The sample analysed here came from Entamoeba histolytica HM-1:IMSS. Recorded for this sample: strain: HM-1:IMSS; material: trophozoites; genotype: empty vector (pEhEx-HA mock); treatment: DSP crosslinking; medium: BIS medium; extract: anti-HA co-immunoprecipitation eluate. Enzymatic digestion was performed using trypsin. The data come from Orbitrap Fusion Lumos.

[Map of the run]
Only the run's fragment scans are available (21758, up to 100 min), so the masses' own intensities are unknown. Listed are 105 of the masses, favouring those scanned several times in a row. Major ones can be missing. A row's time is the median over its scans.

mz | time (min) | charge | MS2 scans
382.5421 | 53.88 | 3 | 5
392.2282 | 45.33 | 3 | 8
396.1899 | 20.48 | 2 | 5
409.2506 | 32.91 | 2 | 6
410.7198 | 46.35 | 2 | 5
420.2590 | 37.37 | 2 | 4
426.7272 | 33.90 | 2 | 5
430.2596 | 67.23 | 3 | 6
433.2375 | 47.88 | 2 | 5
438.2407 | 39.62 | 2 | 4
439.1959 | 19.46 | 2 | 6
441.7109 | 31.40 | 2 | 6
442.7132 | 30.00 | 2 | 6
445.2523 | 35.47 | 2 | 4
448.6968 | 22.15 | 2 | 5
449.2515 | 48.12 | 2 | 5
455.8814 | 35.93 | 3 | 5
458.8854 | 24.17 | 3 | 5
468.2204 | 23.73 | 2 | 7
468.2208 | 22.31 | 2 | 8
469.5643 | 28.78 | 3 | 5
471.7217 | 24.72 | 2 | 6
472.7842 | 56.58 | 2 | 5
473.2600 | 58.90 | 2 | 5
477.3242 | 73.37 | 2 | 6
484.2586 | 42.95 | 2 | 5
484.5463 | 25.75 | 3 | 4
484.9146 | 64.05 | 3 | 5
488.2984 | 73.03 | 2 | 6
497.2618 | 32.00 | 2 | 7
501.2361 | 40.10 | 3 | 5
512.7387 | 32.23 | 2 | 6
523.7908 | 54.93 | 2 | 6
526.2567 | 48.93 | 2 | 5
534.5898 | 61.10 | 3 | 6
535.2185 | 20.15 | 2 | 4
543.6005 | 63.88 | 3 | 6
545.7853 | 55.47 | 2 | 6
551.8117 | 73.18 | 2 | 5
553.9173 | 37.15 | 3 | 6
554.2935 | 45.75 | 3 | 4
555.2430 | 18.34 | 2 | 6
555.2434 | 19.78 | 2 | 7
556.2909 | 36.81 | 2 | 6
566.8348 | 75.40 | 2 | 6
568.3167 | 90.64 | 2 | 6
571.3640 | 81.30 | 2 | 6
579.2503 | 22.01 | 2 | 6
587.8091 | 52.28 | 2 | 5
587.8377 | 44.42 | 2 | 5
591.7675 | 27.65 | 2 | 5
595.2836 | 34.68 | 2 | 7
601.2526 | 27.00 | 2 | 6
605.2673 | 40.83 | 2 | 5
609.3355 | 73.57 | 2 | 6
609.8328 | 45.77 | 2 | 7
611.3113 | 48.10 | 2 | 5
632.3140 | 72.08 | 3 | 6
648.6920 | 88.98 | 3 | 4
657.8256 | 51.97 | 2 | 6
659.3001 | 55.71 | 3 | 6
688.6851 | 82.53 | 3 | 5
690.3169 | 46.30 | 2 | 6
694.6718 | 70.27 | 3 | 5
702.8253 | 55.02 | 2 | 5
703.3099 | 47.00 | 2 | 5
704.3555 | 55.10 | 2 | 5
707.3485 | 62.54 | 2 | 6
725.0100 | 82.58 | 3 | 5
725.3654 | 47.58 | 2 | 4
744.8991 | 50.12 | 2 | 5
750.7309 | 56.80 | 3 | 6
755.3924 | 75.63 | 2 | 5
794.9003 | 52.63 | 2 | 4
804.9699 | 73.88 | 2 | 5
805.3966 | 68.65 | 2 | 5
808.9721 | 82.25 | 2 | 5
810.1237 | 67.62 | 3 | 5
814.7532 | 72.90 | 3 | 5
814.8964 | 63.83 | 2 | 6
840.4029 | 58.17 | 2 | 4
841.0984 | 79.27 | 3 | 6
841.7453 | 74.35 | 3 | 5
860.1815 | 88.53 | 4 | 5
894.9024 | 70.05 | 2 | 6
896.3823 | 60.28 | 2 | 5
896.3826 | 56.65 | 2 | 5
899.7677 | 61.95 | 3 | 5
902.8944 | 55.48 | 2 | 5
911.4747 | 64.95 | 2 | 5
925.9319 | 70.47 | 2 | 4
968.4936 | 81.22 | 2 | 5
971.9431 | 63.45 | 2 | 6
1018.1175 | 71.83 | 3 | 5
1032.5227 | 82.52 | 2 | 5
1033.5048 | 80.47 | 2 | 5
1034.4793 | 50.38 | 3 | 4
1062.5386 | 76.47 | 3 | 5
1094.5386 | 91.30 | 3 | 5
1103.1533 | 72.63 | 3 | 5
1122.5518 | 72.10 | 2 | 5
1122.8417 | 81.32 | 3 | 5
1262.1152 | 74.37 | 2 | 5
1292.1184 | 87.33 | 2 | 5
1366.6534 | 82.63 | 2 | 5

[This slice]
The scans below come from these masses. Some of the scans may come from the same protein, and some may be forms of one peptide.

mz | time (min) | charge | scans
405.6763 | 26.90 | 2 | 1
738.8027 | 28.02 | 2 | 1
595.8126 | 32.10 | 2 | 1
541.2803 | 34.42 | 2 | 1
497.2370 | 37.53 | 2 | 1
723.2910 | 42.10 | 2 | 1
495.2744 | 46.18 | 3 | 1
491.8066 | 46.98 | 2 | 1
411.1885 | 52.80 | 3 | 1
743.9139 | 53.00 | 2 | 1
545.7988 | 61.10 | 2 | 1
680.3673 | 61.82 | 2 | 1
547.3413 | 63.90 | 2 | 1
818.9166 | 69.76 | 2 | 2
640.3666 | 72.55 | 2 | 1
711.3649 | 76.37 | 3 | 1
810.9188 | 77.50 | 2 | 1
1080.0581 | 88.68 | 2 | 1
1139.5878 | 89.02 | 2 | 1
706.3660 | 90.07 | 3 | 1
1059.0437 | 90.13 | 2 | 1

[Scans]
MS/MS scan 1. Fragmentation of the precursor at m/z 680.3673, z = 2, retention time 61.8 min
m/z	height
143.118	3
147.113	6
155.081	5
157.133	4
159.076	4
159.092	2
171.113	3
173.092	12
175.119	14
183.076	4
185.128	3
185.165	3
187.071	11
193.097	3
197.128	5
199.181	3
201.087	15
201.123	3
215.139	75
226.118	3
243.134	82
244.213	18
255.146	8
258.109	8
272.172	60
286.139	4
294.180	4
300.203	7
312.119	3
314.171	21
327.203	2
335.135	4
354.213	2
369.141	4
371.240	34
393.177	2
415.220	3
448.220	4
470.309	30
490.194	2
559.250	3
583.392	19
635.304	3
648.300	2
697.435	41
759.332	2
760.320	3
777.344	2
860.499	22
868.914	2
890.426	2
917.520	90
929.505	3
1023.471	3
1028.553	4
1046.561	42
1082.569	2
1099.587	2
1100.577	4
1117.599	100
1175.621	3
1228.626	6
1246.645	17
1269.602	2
Fragment annotation: y1 +R at 175.119; y2 +P at 272.172; y3 +V at 371.240; y4 +V at 470.309; y5 +L at 583.392; y6 +N at 697.435; y7 +Y at 860.499; y8 +G at 917.520; y9 +E at 1046.561; y10 +A at 1117.599; y11 +E at 1246.645; b2 +LE at 243.134; b3 +A at 314.171; b7 at 777.344; b8 +L at 890.426; y2-NH3 at 255.146; y3-NH3 at 354.213; y9-H2O at 1028.553; y10-H2O at 1099.587; y10-NH3 at 1100.577; y11-H2O at 1228.626; b7-H2O at 759.332; b7-NH3 at 760.320; a2 at 215.139; int. EG-CO at 159.076; int. EA-CO at 173.092; int. EA-H2O at 183.076; int. EG at 187.071; int. VP at 197.128; int. EA at 201.087; int. AEG at 258.109; int. NLV at 327.203; int. GYN at 335.135; int. GYNL at 448.220
Peptide candidates:
* LEAEGYNLVVPR (99%)

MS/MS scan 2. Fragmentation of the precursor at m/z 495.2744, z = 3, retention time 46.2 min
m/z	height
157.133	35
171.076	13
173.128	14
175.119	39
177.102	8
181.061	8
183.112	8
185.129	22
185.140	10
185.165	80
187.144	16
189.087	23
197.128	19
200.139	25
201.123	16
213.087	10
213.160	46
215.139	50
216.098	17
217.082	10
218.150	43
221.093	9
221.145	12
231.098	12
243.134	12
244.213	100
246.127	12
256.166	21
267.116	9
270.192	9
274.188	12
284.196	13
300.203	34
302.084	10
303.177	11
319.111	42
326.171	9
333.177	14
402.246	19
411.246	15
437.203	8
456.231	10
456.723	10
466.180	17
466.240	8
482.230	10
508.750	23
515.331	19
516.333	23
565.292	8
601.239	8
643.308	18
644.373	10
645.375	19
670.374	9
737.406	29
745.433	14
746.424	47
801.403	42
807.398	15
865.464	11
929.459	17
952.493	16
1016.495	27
Fragment annotation: y1 +R at 175.119; y2 +V at 274.188; y3 +H at 411.246; y7 at 801.403; y8 +Q at 929.459; y9 +S at 1016.495; y9(2+) at 508.750; y10(2+) +L at 565.292; b2 +VL at 213.160; b3 +A at 284.196; y7-CH4SO at 737.406; y8-CH4SO at 865.464; y8-H2O(2+) at 456.231; y8-NH3(2+) at 456.723; y9-CH4SO at 952.493; a2 at 185.165; int. LAA at 256.166
Peptide candidates:
* VLAALSQGSM[+15.9949]VHVR (99%)

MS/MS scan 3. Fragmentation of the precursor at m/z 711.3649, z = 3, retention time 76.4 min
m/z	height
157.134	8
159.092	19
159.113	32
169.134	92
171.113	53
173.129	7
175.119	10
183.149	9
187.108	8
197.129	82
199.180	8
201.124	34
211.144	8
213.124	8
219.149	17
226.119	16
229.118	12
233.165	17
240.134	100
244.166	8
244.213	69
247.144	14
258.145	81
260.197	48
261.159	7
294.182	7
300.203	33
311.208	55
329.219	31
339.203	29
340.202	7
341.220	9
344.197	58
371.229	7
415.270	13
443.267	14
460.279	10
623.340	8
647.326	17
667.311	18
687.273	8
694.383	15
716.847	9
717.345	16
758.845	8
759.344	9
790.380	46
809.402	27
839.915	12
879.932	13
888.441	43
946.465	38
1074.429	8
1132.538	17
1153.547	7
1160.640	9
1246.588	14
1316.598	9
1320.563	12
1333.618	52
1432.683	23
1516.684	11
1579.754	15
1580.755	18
Fragment annotation: y2 +LK at 260.197; y4 +AE at 460.279; y5 +Y at 623.340; y6 +A at 694.383; y7 +D at 809.402; y8 +H at 946.465; y9 +W at 1132.538; y10 +N at 1246.588; y11 +S at 1333.618; y11(2+) at 667.311; y12 +V at 1432.683; y12(2+) at 716.847; y13 +F at 1579.754; y13(2+) at 790.380; y14(2+) +V at 839.915; y15(2+) +P at 888.441; b2 +LG at 171.113; b3 +S at 258.145; y3-H2O at 371.229; y11-NH3 at 1316.598; y15-NH3(2+) at 879.932; b3-H2O at 240.134; b4-H2O at 339.203; int. SV-CO at 159.113; int. VP-CO at 169.134; int. SV at 187.108; int. VP at 197.129; int. VF-CO at 219.149; int. VF at 247.144; int. PVF at 344.197; int. VPVF at 443.267; imm. W at 159.092; y13 M+1 at 1580.755
Peptide candidates:
* LGSVPVFVSNWHDAYAELK (99%)

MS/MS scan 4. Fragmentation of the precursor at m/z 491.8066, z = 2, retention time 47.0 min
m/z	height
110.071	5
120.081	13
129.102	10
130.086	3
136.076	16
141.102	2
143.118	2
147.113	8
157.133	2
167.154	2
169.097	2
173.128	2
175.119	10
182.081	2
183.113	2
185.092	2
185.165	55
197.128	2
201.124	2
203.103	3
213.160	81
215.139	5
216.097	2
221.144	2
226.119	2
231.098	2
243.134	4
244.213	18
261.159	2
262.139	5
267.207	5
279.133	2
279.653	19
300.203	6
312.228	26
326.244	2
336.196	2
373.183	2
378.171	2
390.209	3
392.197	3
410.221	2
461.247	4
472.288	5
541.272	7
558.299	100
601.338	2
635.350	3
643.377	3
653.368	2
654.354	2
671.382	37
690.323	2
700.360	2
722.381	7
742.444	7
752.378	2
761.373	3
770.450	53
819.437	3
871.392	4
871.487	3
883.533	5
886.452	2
Fragment annotation: y1 +R at 175.119; y3 +SQ at 390.209; y4 +A at 461.247; y5 +P at 558.299; y5(2+) at 279.653; y6 +L at 671.382; y6(2+) at 336.196; y7 +V at 770.450; y8 +L at 883.533; b2 +VL at 213.160; b3 +V at 312.228; y3-NH3 at 373.183; y5-NH3 at 541.272; y6-H2O at 653.368; y6-NH3 at 654.354; a2 at 185.165; int. PA-CO at 141.102; int. PA at 169.097; int. SQ at 216.097; int. LVL at 326.244
Peptide candidates:
* VLVLPASQR (99%)

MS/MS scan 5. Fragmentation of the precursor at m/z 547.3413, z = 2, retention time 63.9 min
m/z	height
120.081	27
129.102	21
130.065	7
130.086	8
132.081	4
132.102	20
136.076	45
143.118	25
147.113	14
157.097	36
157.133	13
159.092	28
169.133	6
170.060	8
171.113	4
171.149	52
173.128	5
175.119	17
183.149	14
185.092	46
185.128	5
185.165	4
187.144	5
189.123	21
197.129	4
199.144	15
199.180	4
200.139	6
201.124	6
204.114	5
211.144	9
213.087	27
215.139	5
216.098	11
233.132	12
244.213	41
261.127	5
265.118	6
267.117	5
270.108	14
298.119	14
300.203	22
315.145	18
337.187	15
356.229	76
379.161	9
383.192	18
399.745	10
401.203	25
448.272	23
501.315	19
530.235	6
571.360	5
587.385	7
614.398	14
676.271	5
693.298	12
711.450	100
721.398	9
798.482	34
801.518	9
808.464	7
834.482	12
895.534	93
Fragment annotation: y1 +R at 175.119; y4 +NVI at 501.315; y5 +L at 614.398; y6 +P at 711.450; y6(2+) at 356.229; y7 +S at 798.482; y7(2+) at 399.745; y8 +P at 895.534; y8(2+) at 448.272; b2 +VV at 199.144; a2 at 171.149
Peptide candidates:
* VVPSPLNVIR (99%)

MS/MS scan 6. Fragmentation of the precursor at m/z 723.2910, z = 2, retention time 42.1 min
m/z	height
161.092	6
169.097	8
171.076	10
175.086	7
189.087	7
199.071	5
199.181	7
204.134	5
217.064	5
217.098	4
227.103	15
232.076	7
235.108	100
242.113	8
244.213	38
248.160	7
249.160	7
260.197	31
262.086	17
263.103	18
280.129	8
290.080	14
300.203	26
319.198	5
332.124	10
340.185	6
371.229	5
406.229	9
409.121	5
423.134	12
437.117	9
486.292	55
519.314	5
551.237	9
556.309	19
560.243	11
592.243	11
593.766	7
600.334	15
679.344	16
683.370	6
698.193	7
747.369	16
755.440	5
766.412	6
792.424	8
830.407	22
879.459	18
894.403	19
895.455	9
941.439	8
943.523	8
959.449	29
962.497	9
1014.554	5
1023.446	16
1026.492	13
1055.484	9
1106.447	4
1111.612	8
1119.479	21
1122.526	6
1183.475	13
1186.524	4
Fragment annotation: y2 +IK at 260.197; y4 +PE at 486.292; y5 +N at 600.334; y6 +M[+15.9949] at 747.369; y7 +M[+15.9949] at 894.403; y8 +E at 1023.446; y9 +C[+57.0215] at 1183.475; y9(2+) at 592.243; b2 +DF at 263.103; b3 +C[+57.0215] at 423.134; y3-H2O at 371.229; y6-CH4SO at 683.370; y7-CH4SO at 830.407; y8-CH4SO at 959.449; y9-CH4SO at 1119.479; y9-CH4SO(2+) at 560.243; a2 at 235.108; int. PEI at 340.185; int. M[+15.9949]M[+15.9949]N at 409.121; int. C[+57.0215]EM[+15.9949] at 437.117
Peptide candidates:
* DFC[+57.0215]EM[+15.9949]M[+15.9949]NPEIK (99%)

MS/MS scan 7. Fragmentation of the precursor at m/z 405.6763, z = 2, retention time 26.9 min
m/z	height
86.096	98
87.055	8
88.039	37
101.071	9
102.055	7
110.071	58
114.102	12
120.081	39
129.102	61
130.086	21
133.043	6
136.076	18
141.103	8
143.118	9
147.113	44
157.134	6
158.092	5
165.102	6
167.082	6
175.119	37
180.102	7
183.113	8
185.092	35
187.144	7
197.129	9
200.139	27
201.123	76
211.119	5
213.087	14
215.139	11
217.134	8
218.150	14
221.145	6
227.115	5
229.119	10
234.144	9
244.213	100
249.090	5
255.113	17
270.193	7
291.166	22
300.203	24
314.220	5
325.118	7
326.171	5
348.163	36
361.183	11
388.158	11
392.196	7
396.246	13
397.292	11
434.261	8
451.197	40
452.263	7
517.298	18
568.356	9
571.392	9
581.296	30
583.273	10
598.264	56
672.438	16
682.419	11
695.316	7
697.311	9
Fragment annotation: y1 +K at 147.113; y2 +S at 234.144; y3 +G at 291.166; y4 +C[+57.0215] at 451.197; y5 +F at 598.264; y6 +P at 695.316; y6(2+) at 348.163; b2 +DP at 213.087; y1-H2O at 129.102; y1-NH3 at 130.086; a1 at 88.039; a2 at 185.092; imm. F at 120.081; imm. C(cam) at 133.043
Peptide candidates:
* DPFC[+57.0215]GSK (99%)

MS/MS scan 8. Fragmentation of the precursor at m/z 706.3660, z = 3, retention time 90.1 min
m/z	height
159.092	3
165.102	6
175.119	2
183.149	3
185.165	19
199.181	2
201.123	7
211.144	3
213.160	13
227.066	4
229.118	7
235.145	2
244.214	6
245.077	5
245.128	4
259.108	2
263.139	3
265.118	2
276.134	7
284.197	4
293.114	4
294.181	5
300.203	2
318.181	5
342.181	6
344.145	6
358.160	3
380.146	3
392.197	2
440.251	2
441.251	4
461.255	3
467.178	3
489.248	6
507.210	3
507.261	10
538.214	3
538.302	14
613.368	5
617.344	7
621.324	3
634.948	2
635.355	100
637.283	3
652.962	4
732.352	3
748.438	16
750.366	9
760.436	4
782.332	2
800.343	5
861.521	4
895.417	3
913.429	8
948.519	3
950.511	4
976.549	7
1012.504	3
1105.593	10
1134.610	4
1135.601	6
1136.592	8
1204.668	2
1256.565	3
Fragment annotation: y2 +FK at 294.181; y3 +F at 441.251; y4 +P at 538.302; y5 +P at 635.355; y5(2+) at 318.181; y6 +L at 748.438; y7 +I at 861.521; y8 +D at 976.549; y9 +E at 1105.593; y10 +V at 1204.668; b2 +IV at 213.160; b3 +A at 284.197; b6 +SSY at 621.324; b7 +E at 750.366; b8 +Y at 913.429; b9 +V at 1012.504; b11 +ED at 1256.565; b5-H2O at 440.251; b7-H2O at 732.352; b8-H2O at 895.417; a2 at 185.165; int. LP-CO at 183.149; int. VE-CO at 201.123; int. LP at 211.144; int. ED-H2O at 227.066; int. VE at 229.118; int. YV-CO at 235.145; int. ED at 245.077; int. PF at 245.128; int. YV at 263.139; int. YE-CO at 265.118; int. YE at 293.114; int. PPF at 342.181; int. VED at 344.145; int. EDI at 358.160; int. SYE at 380.146; int. PFF at 392.197; int. SSYE at 467.178; int. PPFF at 489.248; int. YVED at 507.210
Peptide candidates:
* IVASSYEYVEDILPPFFK (99%)

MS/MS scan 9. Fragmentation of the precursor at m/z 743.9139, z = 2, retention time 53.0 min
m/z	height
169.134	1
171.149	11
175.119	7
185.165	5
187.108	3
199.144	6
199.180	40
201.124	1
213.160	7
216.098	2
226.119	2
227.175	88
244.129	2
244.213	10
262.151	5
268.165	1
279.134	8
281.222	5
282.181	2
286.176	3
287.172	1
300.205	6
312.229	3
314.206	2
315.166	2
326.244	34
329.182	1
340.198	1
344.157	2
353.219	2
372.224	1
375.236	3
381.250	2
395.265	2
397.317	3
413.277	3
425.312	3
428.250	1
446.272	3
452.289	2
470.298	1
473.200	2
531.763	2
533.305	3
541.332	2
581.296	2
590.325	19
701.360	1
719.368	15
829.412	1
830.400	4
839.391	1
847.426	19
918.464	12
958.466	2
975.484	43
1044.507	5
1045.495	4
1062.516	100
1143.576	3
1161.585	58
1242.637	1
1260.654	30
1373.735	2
Fragment annotation: y1 +R at 175.119; y2 +S at 262.151; y3 +L at 375.236; y4 +A at 446.272; y5 +S at 533.305; y6 +G at 590.325; y7 +E at 719.368; y8 +Q at 847.426; y9 +A at 918.464; y10 +G at 975.484; y11 +S at 1062.516; y11(2+) at 531.763; y12 +V at 1161.585; y12(2+) at 581.296; y13 +V at 1260.654; y14 +L at 1373.735; b2 +IL at 227.175; b3 +V at 326.244; b4 +V at 425.312; y7-H2O at 701.360; y8-H2O at 829.412; y8-NH3 at 830.400; y10-NH3 at 958.466; y11-H2O at 1044.507; y11-NH3 at 1045.495; y12-H2O at 1143.576; y13-H2O at 1242.637; a2 at 199.180; a4 at 397.317; int. VV-CO at 171.149; int. LV-CO at 185.165; int. VS at 187.108; int. VV at 199.144; int. LS at 201.124; int. LV at 213.160; int. SGA at 216.098; int. VSG-H2O at 226.119; int. VSG at 244.129; int. VVS-H2O at 268.165; int. VVS at 286.176; int. LVV at 312.229; int. VSGA at 315.166; int. GSAL at 329.182; int. SGAQ at 344.157
Peptide candidates:
* ILVVSGAQEGSALSR (99%)

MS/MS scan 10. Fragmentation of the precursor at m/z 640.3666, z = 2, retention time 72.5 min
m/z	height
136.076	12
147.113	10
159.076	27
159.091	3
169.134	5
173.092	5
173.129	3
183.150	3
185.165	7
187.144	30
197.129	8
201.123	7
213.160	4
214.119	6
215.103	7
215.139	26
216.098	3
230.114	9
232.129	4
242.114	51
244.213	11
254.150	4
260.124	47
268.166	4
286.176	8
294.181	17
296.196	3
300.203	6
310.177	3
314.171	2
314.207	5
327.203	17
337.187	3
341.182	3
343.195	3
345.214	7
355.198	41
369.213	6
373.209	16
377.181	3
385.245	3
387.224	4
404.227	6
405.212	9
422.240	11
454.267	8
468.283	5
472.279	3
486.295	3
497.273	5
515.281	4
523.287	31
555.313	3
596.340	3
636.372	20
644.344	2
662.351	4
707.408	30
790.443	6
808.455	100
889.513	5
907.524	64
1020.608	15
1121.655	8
Fragment annotation: y1 +K at 147.113; y2 +F at 294.181; y3 +Q at 422.240; y4 +T at 523.287; y5 +L at 636.372; y6 +A at 707.408; y7 +T at 808.455; y8 +V at 907.524; y8(2+) at 454.267; y9 +L at 1020.608; y10 +T at 1121.655; b2 +SA at 159.076; b3 +T at 260.124; b4 +L at 373.209; b5 +V at 472.279; y3-H2O at 404.227; y3-NH3 at 405.212; y7-H2O at 790.443; y8-H2O at 889.513; b3-H2O at 242.114; b4-H2O at 355.198; b6-H2O at 555.313; a3 at 232.129; a4 at 345.214; int. AT at 173.092; int. VT-CO at 173.129; int. LV-CO at 185.165; int. TL-CO at 187.144; int. TL-H2O at 197.129; int. VT at 201.123; int. LV at 213.160; int. TL at 215.139; int. TQ at 230.114; int. ATL-H2O at 268.166; int. ATL at 286.176; int. TLV-H2O at 296.196; int. TLV at 314.207; int. LTQ at 343.195; int. TQF at 377.181; int. ATLV at 385.245; int. TALT at 387.224
Peptide candidates:
* SATLVTALTQFK (99%)

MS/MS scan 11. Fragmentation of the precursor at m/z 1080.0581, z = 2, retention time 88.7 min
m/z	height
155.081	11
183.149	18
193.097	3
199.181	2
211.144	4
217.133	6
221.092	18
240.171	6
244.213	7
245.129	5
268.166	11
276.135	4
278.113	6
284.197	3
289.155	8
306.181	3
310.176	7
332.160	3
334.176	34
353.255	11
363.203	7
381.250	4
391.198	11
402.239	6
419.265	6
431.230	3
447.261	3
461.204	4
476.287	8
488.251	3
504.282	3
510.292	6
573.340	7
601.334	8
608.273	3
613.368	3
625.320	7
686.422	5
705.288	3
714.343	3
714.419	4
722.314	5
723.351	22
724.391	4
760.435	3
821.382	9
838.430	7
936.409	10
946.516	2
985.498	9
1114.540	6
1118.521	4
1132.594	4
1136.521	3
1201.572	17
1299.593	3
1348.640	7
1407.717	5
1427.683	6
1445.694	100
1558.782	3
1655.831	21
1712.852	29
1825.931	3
Fragment annotation: y2 +YK at 310.176; y4 +SL at 510.292; y5 +D at 625.320; y6 +V at 724.391; y7 +N at 838.430; y8 +F at 985.498; y9 +E at 1114.540; y10 +S at 1201.572; y11 +F at 1348.640; y12 +P at 1445.694; y12(2+) at 723.351; y13 +I at 1558.782; y14 +P at 1655.831; y15 +G at 1712.852; y16 +I at 1825.931; b2 +YG at 221.092; b3 +I at 334.176; b4 +I at 447.261; b5 +G at 504.282; b6 +P at 601.334; b7 +I at 714.419; y12-H2O at 1427.683; y12-H2O(2+) at 714.343; a2 at 193.097; a3 at 306.181; a4 at 419.265; a5 at 476.287; a6 at 573.340; a7 at 686.422; int. GP at 155.081; int. PI-CO at 183.149; int. PI at 211.144; int. PF-CO at 217.133; int. PF at 245.129; int. IGP at 268.166; int. GII at 284.197; int. PFS at 332.160; int. IIGP at 381.250; int. PFSE at 461.204; int. PFSEF at 608.273; int. PFSEFN at 722.314
Peptide candidates:
* YGIIGPIPFSEFNVDSLYK (99%)

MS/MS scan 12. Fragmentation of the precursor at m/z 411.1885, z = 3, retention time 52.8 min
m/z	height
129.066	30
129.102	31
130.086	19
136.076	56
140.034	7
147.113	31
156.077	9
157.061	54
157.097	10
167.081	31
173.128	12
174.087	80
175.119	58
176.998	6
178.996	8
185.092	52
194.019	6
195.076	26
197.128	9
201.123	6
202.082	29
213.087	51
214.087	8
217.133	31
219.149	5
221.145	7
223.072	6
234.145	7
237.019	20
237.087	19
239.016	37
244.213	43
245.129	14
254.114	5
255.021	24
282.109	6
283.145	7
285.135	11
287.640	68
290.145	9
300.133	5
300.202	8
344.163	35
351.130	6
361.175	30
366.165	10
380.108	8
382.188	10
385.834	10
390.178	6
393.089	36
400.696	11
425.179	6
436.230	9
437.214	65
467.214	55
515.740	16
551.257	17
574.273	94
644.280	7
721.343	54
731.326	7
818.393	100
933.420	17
Fragment annotation: y1 +R at 175.119; y2 +D at 290.145; y3 +F at 437.214; y4 +H at 574.273; y4(2+) at 287.640; y5 +F at 721.343; y5(2+) at 361.175; y6 +P at 818.393; y7 +D at 933.420; y7(2+) at 467.214; y8(2+) +P at 515.740; y8(3+) at 344.163; b2 +NS at 202.082; y6-H2O(2+) at 400.696; b3-NH3 at 282.109; a2 at 174.087; int. SP-CO at 157.097; int. SP-H2O at 167.081; int. SP at 185.092; int. PD at 213.087; int. PF-CO at 217.133; int. PF at 245.129; int. FH at 285.135; int. PFH at 382.188; int. PFHFD at 644.280
Peptide candidates:
* NSPDPFHFDR (99%)

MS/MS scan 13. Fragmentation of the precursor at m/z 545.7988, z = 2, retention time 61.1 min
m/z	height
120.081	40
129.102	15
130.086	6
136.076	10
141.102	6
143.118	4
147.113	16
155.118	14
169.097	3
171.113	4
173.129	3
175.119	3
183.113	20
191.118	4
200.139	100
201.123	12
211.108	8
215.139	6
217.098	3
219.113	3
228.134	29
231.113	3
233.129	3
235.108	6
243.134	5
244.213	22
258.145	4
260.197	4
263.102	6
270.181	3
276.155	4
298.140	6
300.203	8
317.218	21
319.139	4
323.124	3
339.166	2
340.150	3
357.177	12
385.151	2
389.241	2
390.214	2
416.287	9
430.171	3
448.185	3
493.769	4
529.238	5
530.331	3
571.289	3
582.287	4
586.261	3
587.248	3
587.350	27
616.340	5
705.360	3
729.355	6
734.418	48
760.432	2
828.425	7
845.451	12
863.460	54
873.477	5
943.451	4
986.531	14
Fragment annotation: y1 +K at 147.113; y2 +L at 260.197; y3 +G at 317.218; y4 +V at 416.287; y5 +N at 530.331; y6 +G at 587.350; y7 +F at 734.418; y8 +E at 863.460; b2 +NL at 228.134; b3 +E at 357.177; y1-H2O at 129.102; y1-NH3 at 130.086; y8-H2O at 845.451; b2-NH3 at 211.108; b3-H2O at 339.166; b3-NH3 at 340.150; a2 at 200.139; int. GL-CO at 143.118; int. GL at 171.113; int. LE-CO at 215.139; int. LE at 243.134; int. VGL at 270.181; int. FGN at 319.139; int. EFGN at 448.185; imm. F at 120.081
Peptide candidates:
* NLEFGNVGLK (99%)

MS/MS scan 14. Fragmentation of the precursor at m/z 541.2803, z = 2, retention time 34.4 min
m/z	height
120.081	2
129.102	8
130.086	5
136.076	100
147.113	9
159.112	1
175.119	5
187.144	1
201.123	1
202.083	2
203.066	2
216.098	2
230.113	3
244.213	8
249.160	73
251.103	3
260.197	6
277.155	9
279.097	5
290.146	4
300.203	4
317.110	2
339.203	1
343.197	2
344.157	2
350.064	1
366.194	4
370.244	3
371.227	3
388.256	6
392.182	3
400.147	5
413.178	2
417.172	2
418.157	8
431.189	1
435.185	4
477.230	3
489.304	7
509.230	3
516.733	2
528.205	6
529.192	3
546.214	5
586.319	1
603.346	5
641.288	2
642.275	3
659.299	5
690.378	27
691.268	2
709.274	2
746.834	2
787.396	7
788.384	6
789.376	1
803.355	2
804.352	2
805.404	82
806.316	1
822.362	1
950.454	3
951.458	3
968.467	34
Fragment annotation: y1 +K at 147.113; y2 +L at 260.197; y3 +Q at 388.256; y4 +T at 489.304; y5 +N at 603.346; y6 +S at 690.378; y7 +D at 805.404; y8 +Y at 968.467; b2 +LY at 277.155; b3 +D at 392.182; b7 at 822.362; y1-H2O at 129.102; y1-NH3 at 130.086; y3-H2O at 370.244; y3-NH3 at 371.227; y5-NH3 at 586.319; y7-H2O at 787.396; y7-NH3 at 788.384; y8-H2O at 950.454; b7-H2O at 804.352; a2 at 249.160; int. SN at 202.083; int. DS at 203.066; int. NT at 216.098; int. TQ at 230.113; int. YD-CO at 251.103; int. YD at 279.097; int. DSN at 317.110; int. TQL at 343.197; int. NTQ at 344.157; int. DSNT at 418.157; int. SNTQ at 431.189; imm. Y at 136.076; y8-H2O M+1 at 951.458
Peptide candidates:
* LYDSNTQLK (99%)

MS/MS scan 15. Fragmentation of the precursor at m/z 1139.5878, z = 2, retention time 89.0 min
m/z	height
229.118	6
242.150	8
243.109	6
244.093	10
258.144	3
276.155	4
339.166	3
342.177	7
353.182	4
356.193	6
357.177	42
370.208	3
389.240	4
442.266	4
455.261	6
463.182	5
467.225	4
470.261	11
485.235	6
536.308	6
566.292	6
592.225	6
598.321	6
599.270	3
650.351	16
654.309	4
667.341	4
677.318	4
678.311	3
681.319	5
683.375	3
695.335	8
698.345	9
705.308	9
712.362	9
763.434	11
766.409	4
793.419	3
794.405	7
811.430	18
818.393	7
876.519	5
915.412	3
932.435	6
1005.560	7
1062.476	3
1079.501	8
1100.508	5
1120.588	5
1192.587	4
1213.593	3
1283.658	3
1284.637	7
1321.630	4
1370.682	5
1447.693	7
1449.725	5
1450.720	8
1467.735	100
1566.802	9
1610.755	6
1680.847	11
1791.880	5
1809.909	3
Fragment annotation: y2 +EK at 276.155; y3 +L at 389.240; y4 +F at 536.308; y5 +N at 650.351; y6 +L at 763.434; y7 +L at 876.519; y8 +E at 1005.560; y9 +D at 1120.588; y10 +Y at 1283.658; y11 +S at 1370.682; y12 +P at 1467.735; y13 +V at 1566.802; y14 +N at 1680.847; b2 +ID at 229.118; b3 +Q at 357.177; b4 +L at 470.261; b5 +Q at 598.321; b6 +N at 712.362; b7 +V at 811.430; y2-H2O at 258.144; y12-H2O at 1449.725; y12-NH3 at 1450.720; y15-NH3 at 1791.880; b3-H2O at 339.166; b6-NH3 at 695.335; b7-H2O at 793.419; b7-NH3 at 794.405; a4 at 442.266; int. QL at 242.150; int. QN at 243.109; int. DQ at 244.093; int. QNV at 342.177; int. LQN at 356.193; int. QLQ at 370.208; int. LQNV at 455.261; int. PSYD at 463.182; int. DQLQ at 485.235; int. PSYDE at 592.225; int. PSYDEL at 705.308
Peptide candidates:
* IDQLQNVPSYDELLNFLEK (99%)

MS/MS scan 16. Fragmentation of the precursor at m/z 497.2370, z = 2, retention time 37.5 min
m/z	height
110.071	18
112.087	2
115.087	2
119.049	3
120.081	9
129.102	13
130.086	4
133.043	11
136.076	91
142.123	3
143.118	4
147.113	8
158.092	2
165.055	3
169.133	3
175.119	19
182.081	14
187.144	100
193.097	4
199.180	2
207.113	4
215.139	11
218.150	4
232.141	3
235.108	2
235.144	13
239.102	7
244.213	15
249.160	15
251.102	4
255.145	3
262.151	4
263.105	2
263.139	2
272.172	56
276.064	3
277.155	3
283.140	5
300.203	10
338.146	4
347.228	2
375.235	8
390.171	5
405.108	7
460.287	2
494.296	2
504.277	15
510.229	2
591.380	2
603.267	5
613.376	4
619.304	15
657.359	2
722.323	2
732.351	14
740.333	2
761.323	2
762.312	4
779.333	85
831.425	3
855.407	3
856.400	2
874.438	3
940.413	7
Fragment annotation: y1 +R at 175.119; y2 +S at 262.151; y3 +I at 375.235; y4 +E at 504.277; y5 +D at 619.304; y6 +C[+57.0215] at 779.333; y6(2+) at 390.171; b2 +TI at 215.139; y1-NH3 at 158.092; y6-H2O at 761.323; y6-NH3 at 762.312; a2 at 187.144; int. C[+57.0215]DE at 405.108; imm. R-NH3 at 112.087; imm. C(cam) at 133.043
Peptide candidates:
* TIC[+57.0215]DEISR (99%)

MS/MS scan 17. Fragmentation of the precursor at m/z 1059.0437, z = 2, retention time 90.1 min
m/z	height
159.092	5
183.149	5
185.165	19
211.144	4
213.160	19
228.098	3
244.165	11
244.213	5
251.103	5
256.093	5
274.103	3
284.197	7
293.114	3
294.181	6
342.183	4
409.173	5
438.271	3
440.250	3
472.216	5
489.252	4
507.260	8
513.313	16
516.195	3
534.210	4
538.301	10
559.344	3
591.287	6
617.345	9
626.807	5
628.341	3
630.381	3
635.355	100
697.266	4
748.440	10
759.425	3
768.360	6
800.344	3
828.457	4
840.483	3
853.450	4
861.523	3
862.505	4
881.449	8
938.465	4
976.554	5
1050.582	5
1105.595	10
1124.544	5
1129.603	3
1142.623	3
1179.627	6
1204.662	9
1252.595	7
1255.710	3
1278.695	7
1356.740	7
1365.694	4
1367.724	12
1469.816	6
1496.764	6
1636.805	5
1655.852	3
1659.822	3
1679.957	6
The same neutral mass as scan 8, in a different charge state and at about the same time. Shared peaks include scan 8's y2, y4, y5, y6, y7, y8, y9 and y10.
Fragment annotation: y2 +FK at 294.181; y4 +PF at 538.301; y5 +P at 635.355; y6 +L at 748.440; y7 +I at 861.523; y8 +D at 976.554; y9 +E at 1105.595; y10 +V at 1204.662; y11 +Y at 1367.724; y12 +E at 1496.764; y13 +Y at 1659.822; b2 +IV at 213.160; b3 +A at 284.197; b5-H2O at 440.250; a2 at 185.165; int. LP-CO at 183.149; int. LP at 211.144; int. SY at 251.103; int. YE at 293.114; int. PPF at 342.183; int. ASSY at 409.173; int. PPFF at 489.252
Peptide candidates:
* IVASSYEYVEDILPPFFK (99%)
Probably co-isolated: AERDPAQIGWGALGVDYVVESTGVFTTIPK, charge 3, m/z 1059.55; its peaks: y2 at 244.165; b4 at 472.216; y5 at 559.344; b7 at 768.360; y8 at 862.505; b8 at 881.449; b9 at 938.465; y10 at 1050.582; b10 at 1124.544; y11 at 1179.627; y12 at 1278.695; b13 at 1365.694; b16 at 1636.805; y15 at 1655.852

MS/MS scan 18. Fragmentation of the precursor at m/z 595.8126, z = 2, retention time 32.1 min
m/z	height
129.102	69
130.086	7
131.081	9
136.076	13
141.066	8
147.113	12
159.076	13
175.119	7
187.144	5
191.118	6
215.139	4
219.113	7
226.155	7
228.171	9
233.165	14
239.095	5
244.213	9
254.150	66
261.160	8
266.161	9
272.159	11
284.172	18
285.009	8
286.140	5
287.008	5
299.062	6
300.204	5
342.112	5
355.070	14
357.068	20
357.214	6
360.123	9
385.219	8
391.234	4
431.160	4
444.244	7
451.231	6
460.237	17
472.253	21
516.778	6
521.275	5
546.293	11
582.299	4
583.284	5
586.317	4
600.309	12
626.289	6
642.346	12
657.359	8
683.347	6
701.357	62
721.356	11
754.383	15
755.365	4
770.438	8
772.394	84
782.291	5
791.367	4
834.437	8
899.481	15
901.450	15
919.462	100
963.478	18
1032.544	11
Fragment annotation: y1 +K at 147.113; y2 +H at 284.172; y3 +T at 385.219; y4 +S at 472.253; y5 +Q at 600.309; y6 +T at 701.357; y7 +A at 772.394; y8 +F at 919.462; y8(2+) at 460.237; y9 +I at 1032.544; y9(2+) at 516.778; b2 +GT at 159.076; b3 +I at 272.159; y1-H2O at 129.102; y1-NH3 at 130.086; y2-H2O at 266.161; y5-H2O at 582.299; y5-NH3 at 583.284; y6-H2O at 683.347; y7-H2O at 754.383; y7-NH3 at 755.365; y8-H2O at 901.450; y8-H2O(2+) at 451.231; b2-H2O at 141.066; b3-H2O at 254.150; a2 at 131.081; int. TI-CO at 187.144; int. FA-CO at 191.118; int. TI at 215.139; int. FA at 219.113; int. IF-CO at 233.165; int. IF at 261.160
Peptide candidates:
* GTIFATQSTHK (99%)

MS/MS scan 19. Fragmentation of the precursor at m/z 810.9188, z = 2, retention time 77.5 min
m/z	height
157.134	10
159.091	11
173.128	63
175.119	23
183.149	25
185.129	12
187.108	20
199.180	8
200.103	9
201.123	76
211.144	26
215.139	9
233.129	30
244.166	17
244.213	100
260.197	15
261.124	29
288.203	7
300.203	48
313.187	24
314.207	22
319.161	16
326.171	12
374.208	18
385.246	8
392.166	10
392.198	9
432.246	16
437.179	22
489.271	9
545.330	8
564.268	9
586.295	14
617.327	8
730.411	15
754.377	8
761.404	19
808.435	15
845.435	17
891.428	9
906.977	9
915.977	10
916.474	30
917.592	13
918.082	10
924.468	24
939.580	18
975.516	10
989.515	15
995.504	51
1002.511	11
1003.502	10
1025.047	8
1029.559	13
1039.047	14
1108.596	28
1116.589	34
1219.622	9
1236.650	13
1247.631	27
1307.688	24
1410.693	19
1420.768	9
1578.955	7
Fragment annotation: y2 +IK at 260.197; y4 +ND at 489.271; y5 +Q at 617.327; y6 +I at 730.411; y7 +D at 845.435; y8 +A at 916.474; y9 +L at 1029.559; y10 +S at 1116.589; y11 +M at 1247.631; y12 +Y at 1410.693; y13(2+) +P at 754.377; b2 +LP at 211.144; b3 +Y at 374.208; b8 at 891.428; a2 at 183.149; int. PYM at 392.166
Peptide candidates:
* LPYMSLADIQNDIK (99%)
Probably co-isolated: TVIAQIAYSEIIGDK, charge 2, m/z 810.95; its peaks: b2 at 201.123; b3 at 314.207; y3 at 319.161; b4 at 385.246; y4 at 432.246; y5 at 545.330; y7 at 761.404; y8 at 924.468; y9 at 995.504; y10 at 1108.596; y11 at 1236.650; y12 at 1307.688; y13 at 1420.768

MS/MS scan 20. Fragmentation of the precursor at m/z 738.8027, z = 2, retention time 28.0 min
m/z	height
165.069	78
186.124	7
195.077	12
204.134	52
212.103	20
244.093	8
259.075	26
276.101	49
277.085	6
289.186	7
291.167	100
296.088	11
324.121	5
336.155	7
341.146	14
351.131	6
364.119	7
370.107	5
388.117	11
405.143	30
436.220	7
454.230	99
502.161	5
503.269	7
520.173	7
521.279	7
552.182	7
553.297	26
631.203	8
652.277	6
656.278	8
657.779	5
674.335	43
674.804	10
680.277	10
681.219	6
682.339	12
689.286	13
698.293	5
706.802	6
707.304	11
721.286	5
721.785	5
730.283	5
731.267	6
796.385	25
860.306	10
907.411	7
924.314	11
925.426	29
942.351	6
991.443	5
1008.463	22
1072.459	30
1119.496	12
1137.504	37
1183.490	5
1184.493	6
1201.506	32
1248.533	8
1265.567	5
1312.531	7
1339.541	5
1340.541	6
Fragment annotation: y2 +GK at 204.134; y3 +S at 291.167; y4 +Y at 454.230; y5 +V at 553.297; y6 +E at 682.339; y7 +N at 796.385; y8 +E at 925.426; y9 +M[+15.9949] at 1072.459; y10 +E at 1201.506; b2 +M[+15.9949]Q at 276.101; b3 +E at 405.143; b4 +M[+15.9949] at 552.182; b5 +E at 681.219; b7 +NE at 924.314; y2-H2O at 186.124; y4-H2O at 436.220; y8-H2O at 907.411; y9-CH4SO at 1008.463; y10-CH4SO at 1137.504; y10-H2O at 1183.490; y11-CH4SO at 1265.567; y11-NH3 at 1312.531; y11-H2O(2+) at 656.278; b2-CH4SO at 212.103; b2-NH3 at 259.075; b3-CH4SO at 341.146; b3-NH3 at 388.117; b6-CH4SO at 731.267; b7-CH4SO at 860.306; precursor-CH4SO(2+) at 706.802; precursor-NH3(2+) at 730.283; int. EN at 244.093; int. EM[+15.9949] at 277.085; int. EM[+15.9949]EN at 520.173; y10-H2O M+1 at 1184.493
Peptide candidates:
* M[+15.9949]QEM[+15.9949]ENEVYSGK (99%)

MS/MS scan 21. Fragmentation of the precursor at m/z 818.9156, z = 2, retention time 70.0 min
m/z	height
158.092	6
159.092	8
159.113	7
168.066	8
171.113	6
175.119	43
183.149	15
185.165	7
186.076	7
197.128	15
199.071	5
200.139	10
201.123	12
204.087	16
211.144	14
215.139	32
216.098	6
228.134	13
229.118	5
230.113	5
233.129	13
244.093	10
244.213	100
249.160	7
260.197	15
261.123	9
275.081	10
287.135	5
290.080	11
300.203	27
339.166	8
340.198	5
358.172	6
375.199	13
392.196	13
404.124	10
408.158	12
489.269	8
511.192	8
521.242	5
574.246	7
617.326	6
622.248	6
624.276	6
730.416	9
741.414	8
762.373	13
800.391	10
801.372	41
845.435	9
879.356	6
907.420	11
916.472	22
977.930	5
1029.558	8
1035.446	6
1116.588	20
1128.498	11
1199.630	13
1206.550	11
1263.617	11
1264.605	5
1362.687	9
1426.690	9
Against scan 19, this peptide measures about 15.99 Da heavier. Shared peaks include scan 19's y2, y4, y5, y6, y7, y8, y9 and y10. Shifted by that mass, divided by the ion's charge: that scan's b8 to 907.420, y11 to 1263.617, y12 to 1426.690, y13(2+) to 762.373.
Fragment annotation: y2 +IK at 260.197; y4 +ND at 489.269; y5 +Q at 617.326; y6 +I at 730.416; y7 +D at 845.435; y8 +A at 916.472; y9 +L at 1029.558; y10 +S at 1116.588; y11 +M[+15.9949] at 1263.617; y12 +Y at 1426.690; y13(2+) +P at 762.373; b2 +LP at 211.144; b4 +YM[+15.9949] at 521.242; b8 at 907.420; y11-CH4SO at 1199.630; y12-CH4SO at 1362.687; a2 at 183.149; int. PYM[+15.9949] at 408.158
Peptide candidates:
* LPYM[+15.9949]SLADIQNDIK (99%)

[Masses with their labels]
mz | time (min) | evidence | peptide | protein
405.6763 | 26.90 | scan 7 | DPFC[+57.0215]GSK | Orn/Arg/Lys decarboxylase, putative (C4LXC0)
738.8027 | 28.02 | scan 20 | M[+15.9949]QEM[+15.9949]ENEVYSGK | Orn/Arg/Lys decarboxylase, putative (C4LXC0)
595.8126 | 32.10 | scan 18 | GTIFATQSTHK | Orn/Arg/Lys decarboxylase, putative (C4LXC0)
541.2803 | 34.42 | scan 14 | LYDSNTQLK | Orn/Arg/Lys decarboxylase, putative (C4LXC0)
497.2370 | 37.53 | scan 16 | TIC[+57.0215]DEISR | Orn/Arg/Lys decarboxylase, putative (C4LXC0)
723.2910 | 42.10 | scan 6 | DFC[+57.0215]EM[+15.9949]M[+15.9949]NPEIK | Orn/Arg/Lys decarboxylase, putative (C4LXC0)
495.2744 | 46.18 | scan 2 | VLAALSQGSM[+15.9949]VHVR | Orn/Arg/Lys decarboxylase, putative (C4LXC0)
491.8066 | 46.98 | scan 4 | VLVLPASQR | Orn/Arg/Lys decarboxylase, putative (C4LXC0)
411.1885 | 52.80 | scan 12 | NSPDPFHFDR | Orn/Arg/Lys decarboxylase, putative (C4LXC0)
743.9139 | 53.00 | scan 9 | ILVVSGAQEGSALSR | Orn/Arg/Lys decarboxylase, putative (C4LXC0)
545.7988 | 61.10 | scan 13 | NLEFGNVGLK | Orn/Arg/Lys decarboxylase, putative (C4LXC0)
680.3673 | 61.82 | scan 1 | LEAEGYNLVVPR | Orn/Arg/Lys decarboxylase, putative (C4LXC0)
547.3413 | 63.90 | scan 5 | VVPSPLNVIR | Orn/Arg/Lys decarboxylase, putative (C4LXC0)
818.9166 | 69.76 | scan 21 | LPYM[+15.9949]SLADIQNDIK | Orn/Arg/Lys decarboxylase, putative (C4LXC0)
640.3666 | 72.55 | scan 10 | SATLVTALTQFK | Orn/Arg/Lys decarboxylase, putative (C4LXC0)
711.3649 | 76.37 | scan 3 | LGSVPVFVSNWHDAYAELK | Orn/Arg/Lys decarboxylase, putative (C4LXC0)
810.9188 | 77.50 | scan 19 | LPYMSLADIQNDIK | Orn/Arg/Lys decarboxylase, putative (C4LXC0)
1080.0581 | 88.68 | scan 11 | YGIIGPIPFSEFNVDSLYK | Orn/Arg/Lys decarboxylase, putative (C4LXC0)
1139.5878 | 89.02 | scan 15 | IDQLQNVPSYDELLNFLEK | Orn/Arg/Lys decarboxylase, putative (C4LXC0)
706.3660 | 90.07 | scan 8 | IVASSYEYVEDILPPFFK | Orn/Arg/Lys decarboxylase, putative (C4LXC0)
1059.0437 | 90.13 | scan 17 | IVASSYEYVEDILPPFFK | Orn/Arg/Lys decarboxylase, putative (C4LXC0)

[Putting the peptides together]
- Scans 1, 2, 3, 4, 5, 6, 7, 8, 9, 10, 11, 12, 13, 14, 15, 16, 17, 18, 19, 20 and 21: 19 peptides of Orn/Arg/Lys decarboxylase, putative (EHI_098380, C4LXC0). These scans cover residues 8-22, 26-52, 91-106, 112-123, 130-148, 153-162, 211-228, 363-381, 386-399, 492-526, 691-702, 704-712, 720-740 and 742-753 of its 925 residues.